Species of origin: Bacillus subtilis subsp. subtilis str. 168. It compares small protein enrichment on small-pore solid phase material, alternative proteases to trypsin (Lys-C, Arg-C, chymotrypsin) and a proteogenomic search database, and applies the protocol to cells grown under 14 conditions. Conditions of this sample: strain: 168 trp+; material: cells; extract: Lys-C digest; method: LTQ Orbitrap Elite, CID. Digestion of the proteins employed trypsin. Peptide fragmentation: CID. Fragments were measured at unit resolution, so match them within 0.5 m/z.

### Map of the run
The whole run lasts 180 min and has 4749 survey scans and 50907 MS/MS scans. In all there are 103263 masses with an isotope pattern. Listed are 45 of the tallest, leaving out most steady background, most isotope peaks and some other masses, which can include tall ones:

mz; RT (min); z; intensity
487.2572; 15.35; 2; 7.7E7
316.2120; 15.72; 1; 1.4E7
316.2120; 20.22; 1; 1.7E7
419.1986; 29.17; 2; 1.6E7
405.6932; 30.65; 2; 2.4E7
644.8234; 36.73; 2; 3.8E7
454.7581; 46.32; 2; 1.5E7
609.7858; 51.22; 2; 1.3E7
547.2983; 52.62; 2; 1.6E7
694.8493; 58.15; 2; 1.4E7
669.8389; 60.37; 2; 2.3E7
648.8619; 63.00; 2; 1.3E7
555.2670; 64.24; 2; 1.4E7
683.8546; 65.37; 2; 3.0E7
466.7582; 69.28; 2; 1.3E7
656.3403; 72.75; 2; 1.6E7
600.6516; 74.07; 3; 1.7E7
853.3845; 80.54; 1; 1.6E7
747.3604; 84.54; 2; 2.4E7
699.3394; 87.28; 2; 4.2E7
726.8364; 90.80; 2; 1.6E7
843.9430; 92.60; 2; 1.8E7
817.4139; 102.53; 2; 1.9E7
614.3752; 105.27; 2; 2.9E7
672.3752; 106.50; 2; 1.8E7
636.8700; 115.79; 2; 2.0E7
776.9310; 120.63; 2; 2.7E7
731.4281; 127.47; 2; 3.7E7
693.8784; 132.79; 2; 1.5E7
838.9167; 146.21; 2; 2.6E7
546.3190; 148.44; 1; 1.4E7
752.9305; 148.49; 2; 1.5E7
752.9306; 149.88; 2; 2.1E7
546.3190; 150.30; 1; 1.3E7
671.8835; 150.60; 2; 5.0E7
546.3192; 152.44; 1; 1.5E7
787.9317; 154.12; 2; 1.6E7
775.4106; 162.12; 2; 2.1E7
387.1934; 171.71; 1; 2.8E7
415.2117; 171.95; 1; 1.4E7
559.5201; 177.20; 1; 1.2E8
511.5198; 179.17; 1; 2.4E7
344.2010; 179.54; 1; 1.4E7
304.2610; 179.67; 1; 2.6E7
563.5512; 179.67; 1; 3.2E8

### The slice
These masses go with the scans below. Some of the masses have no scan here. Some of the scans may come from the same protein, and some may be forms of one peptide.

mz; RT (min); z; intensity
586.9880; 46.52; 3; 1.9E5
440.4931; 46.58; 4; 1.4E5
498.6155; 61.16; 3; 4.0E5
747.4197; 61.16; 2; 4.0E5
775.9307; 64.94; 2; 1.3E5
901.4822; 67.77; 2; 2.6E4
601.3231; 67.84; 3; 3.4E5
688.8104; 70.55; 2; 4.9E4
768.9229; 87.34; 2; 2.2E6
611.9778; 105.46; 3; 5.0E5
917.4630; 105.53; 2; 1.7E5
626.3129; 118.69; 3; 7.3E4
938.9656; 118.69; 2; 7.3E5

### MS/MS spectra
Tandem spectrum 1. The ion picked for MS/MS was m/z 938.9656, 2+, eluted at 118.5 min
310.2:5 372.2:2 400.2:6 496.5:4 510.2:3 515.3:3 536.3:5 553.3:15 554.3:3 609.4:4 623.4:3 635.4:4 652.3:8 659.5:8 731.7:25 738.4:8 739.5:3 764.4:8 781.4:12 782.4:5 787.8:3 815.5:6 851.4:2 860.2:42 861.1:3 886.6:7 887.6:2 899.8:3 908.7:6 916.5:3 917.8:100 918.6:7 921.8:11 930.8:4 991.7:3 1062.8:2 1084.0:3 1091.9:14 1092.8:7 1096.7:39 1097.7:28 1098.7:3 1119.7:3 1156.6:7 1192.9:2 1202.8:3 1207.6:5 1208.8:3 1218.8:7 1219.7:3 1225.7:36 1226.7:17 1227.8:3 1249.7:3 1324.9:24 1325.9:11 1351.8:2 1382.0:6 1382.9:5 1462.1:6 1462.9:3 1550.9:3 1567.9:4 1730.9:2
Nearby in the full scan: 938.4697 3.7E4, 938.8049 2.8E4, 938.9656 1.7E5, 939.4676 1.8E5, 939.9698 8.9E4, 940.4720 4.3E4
Hits:
1. (carb)-DGSLHVEPIAGVYWYK	favoured
Identified fragments: y2 at 310.2; y3 at 496.5; y4 at 659.5; y6 at 815.5; y7 at 886.6; y9 at 1096.7; y10 at 1225.7; y11 at 1324.9; y12++ at 731.7; y15++ at 860.2; b5 at 553.3; b6 at 652.3; b7 at 781.4; b9 at 991.7; b10 at 1062.8; b11 at 1119.7; b12 at 1218.8; b14 at 1567.9; b15 at 1730.9; y10-H2O at 1207.6; b5 13C at 554.3; b7 13C at 782.4; y7 13C at 887.6; y9 13C at 1097.7; b12 13C at 1219.7; y10 13C at 1226.7; y11 13C at 1325.9

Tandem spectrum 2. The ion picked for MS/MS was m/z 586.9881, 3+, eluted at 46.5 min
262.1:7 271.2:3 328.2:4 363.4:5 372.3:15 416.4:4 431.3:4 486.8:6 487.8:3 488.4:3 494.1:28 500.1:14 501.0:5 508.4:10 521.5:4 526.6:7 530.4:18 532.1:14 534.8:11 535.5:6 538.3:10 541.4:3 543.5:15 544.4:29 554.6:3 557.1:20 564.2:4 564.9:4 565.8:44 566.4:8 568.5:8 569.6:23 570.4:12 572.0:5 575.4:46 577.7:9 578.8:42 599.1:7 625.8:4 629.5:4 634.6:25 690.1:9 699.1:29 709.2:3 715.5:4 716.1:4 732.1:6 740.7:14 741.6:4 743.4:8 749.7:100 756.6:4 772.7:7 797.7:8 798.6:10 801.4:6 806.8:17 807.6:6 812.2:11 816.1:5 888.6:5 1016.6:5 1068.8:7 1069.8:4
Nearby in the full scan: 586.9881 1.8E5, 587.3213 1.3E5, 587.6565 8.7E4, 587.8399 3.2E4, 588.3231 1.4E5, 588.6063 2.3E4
Hits:
1. FNTEAKPLDNVNIRK	secure
Identified fragments: y3 at 416.4; y4 at 530.4; y5 at 629.5; y6 at 743.4; y6++ at 372.3; y9 at 1068.8; y9++ at 534.8; y10++ at 599.1; y11++ at 634.6; y12++ at 699.1; y13++ at 749.7; b2 at 262.1; b9 at 1016.6; b10++ at 565.8; y13+++ or b9-H2O++ at 500.1; y14+++ or b14+++ at 538.3; y14++ or b14++ at 806.8; y9 13C at 1069.8

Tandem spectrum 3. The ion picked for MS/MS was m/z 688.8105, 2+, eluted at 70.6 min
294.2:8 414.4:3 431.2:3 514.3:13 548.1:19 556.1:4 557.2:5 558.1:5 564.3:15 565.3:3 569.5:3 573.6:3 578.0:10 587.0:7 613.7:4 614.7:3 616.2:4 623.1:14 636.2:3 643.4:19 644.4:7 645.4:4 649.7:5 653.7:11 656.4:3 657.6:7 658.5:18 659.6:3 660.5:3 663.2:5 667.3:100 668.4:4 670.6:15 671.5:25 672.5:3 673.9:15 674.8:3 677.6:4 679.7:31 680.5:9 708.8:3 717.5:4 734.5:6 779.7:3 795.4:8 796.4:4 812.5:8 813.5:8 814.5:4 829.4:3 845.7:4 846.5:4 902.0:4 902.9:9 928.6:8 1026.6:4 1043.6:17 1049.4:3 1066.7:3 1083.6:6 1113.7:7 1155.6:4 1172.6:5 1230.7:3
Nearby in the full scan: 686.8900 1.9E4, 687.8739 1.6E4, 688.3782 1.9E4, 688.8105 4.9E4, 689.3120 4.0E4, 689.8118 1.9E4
Hits:
1. GFEDNK(carb)EGYFK	probable
Identified fragments: y2 at 294.2; y4 at 514.3; y5 at 643.4; y7 at 928.6; y8 at 1043.6; y9 at 1172.6; y9++ at 587.0; y10++ at 660.5; b6 at 734.5; b9 at 1083.6; b10 at 1230.7; y8-NH3 at 1026.6; y9-NH3 at 1155.6; y9-H2O++ at 578.0; b4-H2O at 431.2; parent-H2O++ at 679.7; y5 13C at 644.4

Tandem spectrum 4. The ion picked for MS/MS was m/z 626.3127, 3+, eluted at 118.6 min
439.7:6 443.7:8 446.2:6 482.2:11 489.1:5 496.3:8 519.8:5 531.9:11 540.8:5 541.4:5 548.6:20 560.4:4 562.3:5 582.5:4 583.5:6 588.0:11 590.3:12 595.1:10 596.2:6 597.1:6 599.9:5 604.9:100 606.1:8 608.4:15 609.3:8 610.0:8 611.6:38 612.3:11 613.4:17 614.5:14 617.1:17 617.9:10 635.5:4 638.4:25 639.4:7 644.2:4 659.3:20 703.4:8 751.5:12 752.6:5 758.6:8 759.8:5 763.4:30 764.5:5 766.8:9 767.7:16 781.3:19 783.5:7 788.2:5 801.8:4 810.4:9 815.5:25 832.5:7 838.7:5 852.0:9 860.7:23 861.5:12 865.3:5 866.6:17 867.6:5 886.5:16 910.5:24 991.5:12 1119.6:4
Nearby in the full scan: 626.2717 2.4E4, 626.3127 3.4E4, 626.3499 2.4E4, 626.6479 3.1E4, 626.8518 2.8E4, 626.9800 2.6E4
Hits:
1. (carb)-DGSLHVEPIAGVYWYK	favoured
Identified fragments: y3 at 496.3; y4 at 659.3; y6 at 815.5; y7 at 886.5; y10++ at 613.4; b7 at 781.3; b8++ at 439.7; b9 at 991.5; b10++ at 531.9; b11 at 1119.6; b11++ at 560.4; b12++ at 610.0; b7-H2O at 763.4; b7-H2O 13C at 764.5

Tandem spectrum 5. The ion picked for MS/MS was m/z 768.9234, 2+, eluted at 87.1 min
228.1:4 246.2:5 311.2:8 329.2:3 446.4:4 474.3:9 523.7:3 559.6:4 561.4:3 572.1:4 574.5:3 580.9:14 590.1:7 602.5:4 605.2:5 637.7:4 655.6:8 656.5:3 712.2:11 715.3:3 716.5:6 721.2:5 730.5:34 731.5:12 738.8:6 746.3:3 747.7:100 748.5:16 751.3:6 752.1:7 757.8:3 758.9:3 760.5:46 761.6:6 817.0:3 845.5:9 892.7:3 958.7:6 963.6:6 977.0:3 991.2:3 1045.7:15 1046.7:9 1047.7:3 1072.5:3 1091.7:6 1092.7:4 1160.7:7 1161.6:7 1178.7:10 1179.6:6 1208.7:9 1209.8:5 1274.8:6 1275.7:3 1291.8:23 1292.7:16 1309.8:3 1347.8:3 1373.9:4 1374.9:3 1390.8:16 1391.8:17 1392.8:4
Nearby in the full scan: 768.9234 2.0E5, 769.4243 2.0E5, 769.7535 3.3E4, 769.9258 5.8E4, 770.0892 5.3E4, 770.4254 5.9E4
Hits:
1. (carb)-ALTYSLDRQSIVK	probable
Identified fragments: y2 at 246.2; y4 at 446.4; y5 at 574.5; y6 at 730.5; y7 at 845.5; y8 at 958.7; y9 at 1045.7; y10 at 1208.7; y11 at 1309.8; y12++ at 712.2; b2 at 228.1; b3 at 329.2; b8 at 963.6; b9 at 1091.7; b10 at 1178.7; b12 at 1390.8; b3-H2O at 311.2; b4-H2O at 474.3; b5-H2O at 561.4; b10-H2O at 1160.7; b10-H2O++ at 580.9; b11-NH3 at 1274.8; b12-NH3 at 1373.9; b11 or y11-H2O at 1291.8; y6 13C at 731.5; y9 13C at 1046.7; b9 13C at 1092.7; b10 13C at 1179.6; y10 13C at 1209.8; b11-NH3 13C at 1275.7; b12-NH3 13C at 1374.9; b12 13C at 1391.8

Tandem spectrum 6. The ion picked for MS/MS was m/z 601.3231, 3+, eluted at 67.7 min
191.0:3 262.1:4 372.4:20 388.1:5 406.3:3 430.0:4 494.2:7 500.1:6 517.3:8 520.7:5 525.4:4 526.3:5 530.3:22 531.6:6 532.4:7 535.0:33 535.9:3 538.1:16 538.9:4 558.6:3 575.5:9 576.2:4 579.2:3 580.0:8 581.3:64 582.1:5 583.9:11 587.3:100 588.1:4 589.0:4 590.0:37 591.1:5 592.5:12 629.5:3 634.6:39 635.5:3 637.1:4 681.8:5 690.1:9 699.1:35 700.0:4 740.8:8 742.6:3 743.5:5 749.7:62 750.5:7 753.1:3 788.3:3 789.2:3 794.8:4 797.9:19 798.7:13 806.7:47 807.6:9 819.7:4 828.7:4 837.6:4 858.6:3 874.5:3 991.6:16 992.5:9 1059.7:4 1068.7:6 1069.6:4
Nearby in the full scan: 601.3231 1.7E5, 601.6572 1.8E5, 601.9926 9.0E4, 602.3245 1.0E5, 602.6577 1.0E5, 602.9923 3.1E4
Against scan 2, the neutral mass is about 43.00 Da heavier. Recurring here: that scan's y5, y6, y6++, y9, y9++, y11++, y12++ and y13++. Moved by the same mass, divided by the ion's charge: that scan's b10++ to 587.3.
Hits:
1. (carb)-FNTEAKPLDNVNIRK	probable
Identified fragments: y5 at 629.5; y6 at 743.5; y6++ at 372.4; y7 at 858.6; y7++ at 430.0; y9 at 1068.7; y9++ at 535.0; y11++ at 634.6; y12++ at 699.1; y13++ at 749.7; y14++ at 806.7; y14+++ at 538.1; b1 at 191.0; b3 at 406.3; b10++ at 587.3; b14++ at 828.7; y10-H2O++ at 590.0; y12-H2O++ at 690.1; b4-H2O at 517.3; y4 or b9++ at 530.3; y14-H2O++ or y14-NH3++ at 797.9; y9 13C at 1069.6

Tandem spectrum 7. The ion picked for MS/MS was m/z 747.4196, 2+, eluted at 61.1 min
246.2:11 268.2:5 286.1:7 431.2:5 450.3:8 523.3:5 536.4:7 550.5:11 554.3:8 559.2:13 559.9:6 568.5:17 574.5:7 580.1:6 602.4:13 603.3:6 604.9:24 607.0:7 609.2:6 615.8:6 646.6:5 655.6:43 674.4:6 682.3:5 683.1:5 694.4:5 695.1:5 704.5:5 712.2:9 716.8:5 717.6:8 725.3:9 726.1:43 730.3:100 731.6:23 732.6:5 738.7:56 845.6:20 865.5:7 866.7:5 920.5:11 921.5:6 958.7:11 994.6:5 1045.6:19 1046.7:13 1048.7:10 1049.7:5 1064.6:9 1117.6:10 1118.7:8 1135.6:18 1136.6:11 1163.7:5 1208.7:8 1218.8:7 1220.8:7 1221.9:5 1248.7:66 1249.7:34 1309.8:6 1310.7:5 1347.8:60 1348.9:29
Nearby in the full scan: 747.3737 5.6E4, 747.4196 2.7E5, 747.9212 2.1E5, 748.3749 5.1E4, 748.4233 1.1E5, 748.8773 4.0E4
Relative to scan 5, this peptide measures about 43.01 Da lighter. Shared peaks include scan 5's y5, y6, y7, y8, y9, y10, y11 and y12++. Moved by the same mass: scan 5's b3 to 286.1, b8 to 920.5, b9 to 1048.7, b10 to 1135.6, b12 to 1347.8.
Hits:
1. ALTYSLDRQSIVK	secure
Identified fragments: y2 at 246.2; y5 at 574.5; y6 at 730.3; y7 at 845.6; y8 at 958.7; y9 at 1045.6; y9++ at 523.3; y10 at 1208.7; y10++ at 604.9; y11 at 1309.8; y11++ at 655.6; y12++ at 712.2; b3 at 286.1; b5 at 536.4; b8 at 920.5; b9 at 1048.7; b10 at 1135.6; b10++ at 568.5; b11 at 1248.7; b12 at 1347.8; b12++ at 674.4; b3-H2O at 268.2; b4-H2O at 431.2; b10-H2O at 1117.6; a11 at 1220.8; parent-H2O++ at 738.7; b8 13C at 921.5; y9 13C at 1046.7; b9 13C at 1049.7; b10 13C at 1136.6; b11 13C at 1249.7; y11 13C at 1310.7; b12 13C at 1348.9

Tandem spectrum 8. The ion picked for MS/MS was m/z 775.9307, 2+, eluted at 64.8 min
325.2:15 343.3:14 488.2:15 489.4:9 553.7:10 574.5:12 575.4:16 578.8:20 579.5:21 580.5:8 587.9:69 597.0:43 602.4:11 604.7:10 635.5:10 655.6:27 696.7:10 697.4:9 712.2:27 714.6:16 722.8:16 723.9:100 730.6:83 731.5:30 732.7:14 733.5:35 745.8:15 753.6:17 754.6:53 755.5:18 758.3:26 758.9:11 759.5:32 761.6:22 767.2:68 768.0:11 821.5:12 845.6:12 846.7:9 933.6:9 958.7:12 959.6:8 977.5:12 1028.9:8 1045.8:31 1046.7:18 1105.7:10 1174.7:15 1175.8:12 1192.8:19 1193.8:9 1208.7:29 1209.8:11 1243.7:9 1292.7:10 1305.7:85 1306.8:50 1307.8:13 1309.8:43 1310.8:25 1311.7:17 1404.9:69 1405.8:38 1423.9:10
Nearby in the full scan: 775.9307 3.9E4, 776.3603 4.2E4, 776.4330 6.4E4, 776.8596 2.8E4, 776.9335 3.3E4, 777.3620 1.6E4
Compared with scan 7, this peptide measures about 57.02 Da heavier. Recurring here: that scan's y6, y7, y8, y9, y10, y11, y11++ and y12++. Moved by the same mass, divided by the ion's charge: that scan's b3 to 343.3, b8 to 977.5, b9 to 1105.7, b10 to 1192.8, b10++ to 597.0.
Hits:
1. (cam)-ALTYSLDRQSIVK	favoured
Identified fragments: y5 at 574.5; y6 at 730.6; y7 at 845.6; y8 at 958.7; y9 at 1045.8; y10 at 1208.7; y11 at 1309.8; y11++ at 655.6; y12++ at 712.2; b3 at 343.3; b7 at 821.5; b8 at 977.5; b9 at 1105.7; b10 at 1192.8; b10++ at 597.0; b11 at 1305.7; b12 at 1404.9; b3-H2O at 325.2; b5-H2O at 575.4; b10-H2O at 1174.7; parent-H2O++ at 767.2; y6 13C at 731.5; y8 13C at 959.6; y9 13C at 1046.7; b10-H2O 13C at 1175.8; b10 13C at 1193.8; y10 13C at 1209.8; b11 13C at 1306.8; y11 13C at 1310.8; b12 13C at 1405.8

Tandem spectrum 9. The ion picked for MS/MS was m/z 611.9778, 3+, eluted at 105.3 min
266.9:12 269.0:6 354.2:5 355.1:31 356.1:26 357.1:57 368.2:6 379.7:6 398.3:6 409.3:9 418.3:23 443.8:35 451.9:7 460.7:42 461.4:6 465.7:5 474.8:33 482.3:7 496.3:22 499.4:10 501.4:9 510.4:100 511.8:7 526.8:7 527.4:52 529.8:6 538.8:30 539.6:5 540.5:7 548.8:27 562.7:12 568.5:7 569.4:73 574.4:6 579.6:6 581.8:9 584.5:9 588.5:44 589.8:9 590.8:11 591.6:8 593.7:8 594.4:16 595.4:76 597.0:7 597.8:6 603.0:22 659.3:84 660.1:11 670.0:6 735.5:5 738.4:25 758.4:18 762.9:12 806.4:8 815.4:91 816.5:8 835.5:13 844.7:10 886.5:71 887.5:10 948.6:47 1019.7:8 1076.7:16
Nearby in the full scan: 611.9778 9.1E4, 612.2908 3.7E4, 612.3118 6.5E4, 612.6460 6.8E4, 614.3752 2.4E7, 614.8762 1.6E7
Hits:
1. DGSLHVEPIAGVYWYK	secure
Identified fragments: y3 at 496.3; y4 at 659.3; y5 at 758.4; y5++ at 379.7; y6 at 815.4; y7 at 886.5; y7++ at 443.8; b7 at 738.4; b8 at 835.5; b8++ at 418.3; b9 at 948.6; b9++ at 474.8; b10 at 1019.7; b11 at 1076.7; b11++ at 538.8; b12++ at 588.5; b13++ at 670.0; b14++ at 762.9; b15++ at 844.7; b8-H2O++ at 409.3; b10-H2O++ at 501.4; b12-H2O++ at 579.6; b5 or b10++ at 510.4; y6 13C at 816.5; y7 13C at 887.5

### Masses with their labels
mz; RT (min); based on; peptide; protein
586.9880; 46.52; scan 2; FNTEAKPLDNVNIRK; oppA
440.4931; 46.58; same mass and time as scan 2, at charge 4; FNTEAKPLDNVNIRK; oppA
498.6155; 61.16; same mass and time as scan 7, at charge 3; ALTYSLDRQSIVK; oppA
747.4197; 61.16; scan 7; ALTYSLDRQSIVK; oppA
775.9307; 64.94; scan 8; (cam)-ALTYSLDRQSIVK (uncertain); oppA, if the peptide is right
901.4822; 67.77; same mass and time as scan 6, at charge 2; (carb)-FNTEAKPLDNVNIRK; oppA
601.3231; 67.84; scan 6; (carb)-FNTEAKPLDNVNIRK; oppA
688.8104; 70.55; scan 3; GFEDNK(carb)EGYFK; oppA
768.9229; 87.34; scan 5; (carb)-ALTYSLDRQSIVK; oppA
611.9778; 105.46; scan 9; DGSLHVEPIAGVYWYK; oppA
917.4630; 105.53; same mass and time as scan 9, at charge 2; DGSLHVEPIAGVYWYK; oppA
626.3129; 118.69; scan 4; (carb)-DGSLHVEPIAGVYWYK (uncertain); oppA, if the peptide is right
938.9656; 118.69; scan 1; (carb)-DGSLHVEPIAGVYWYK (uncertain); oppA, if the peptide is right

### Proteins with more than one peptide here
- Scans 2, 3, 5, 6, 7 and 9: 4 peptides of Oligopeptide-binding protein OppA (oppA, P24141). These scans cover residues 289-332 and 352-362 of its 545 residues. Scans 1, 4 and 8 may belong here too.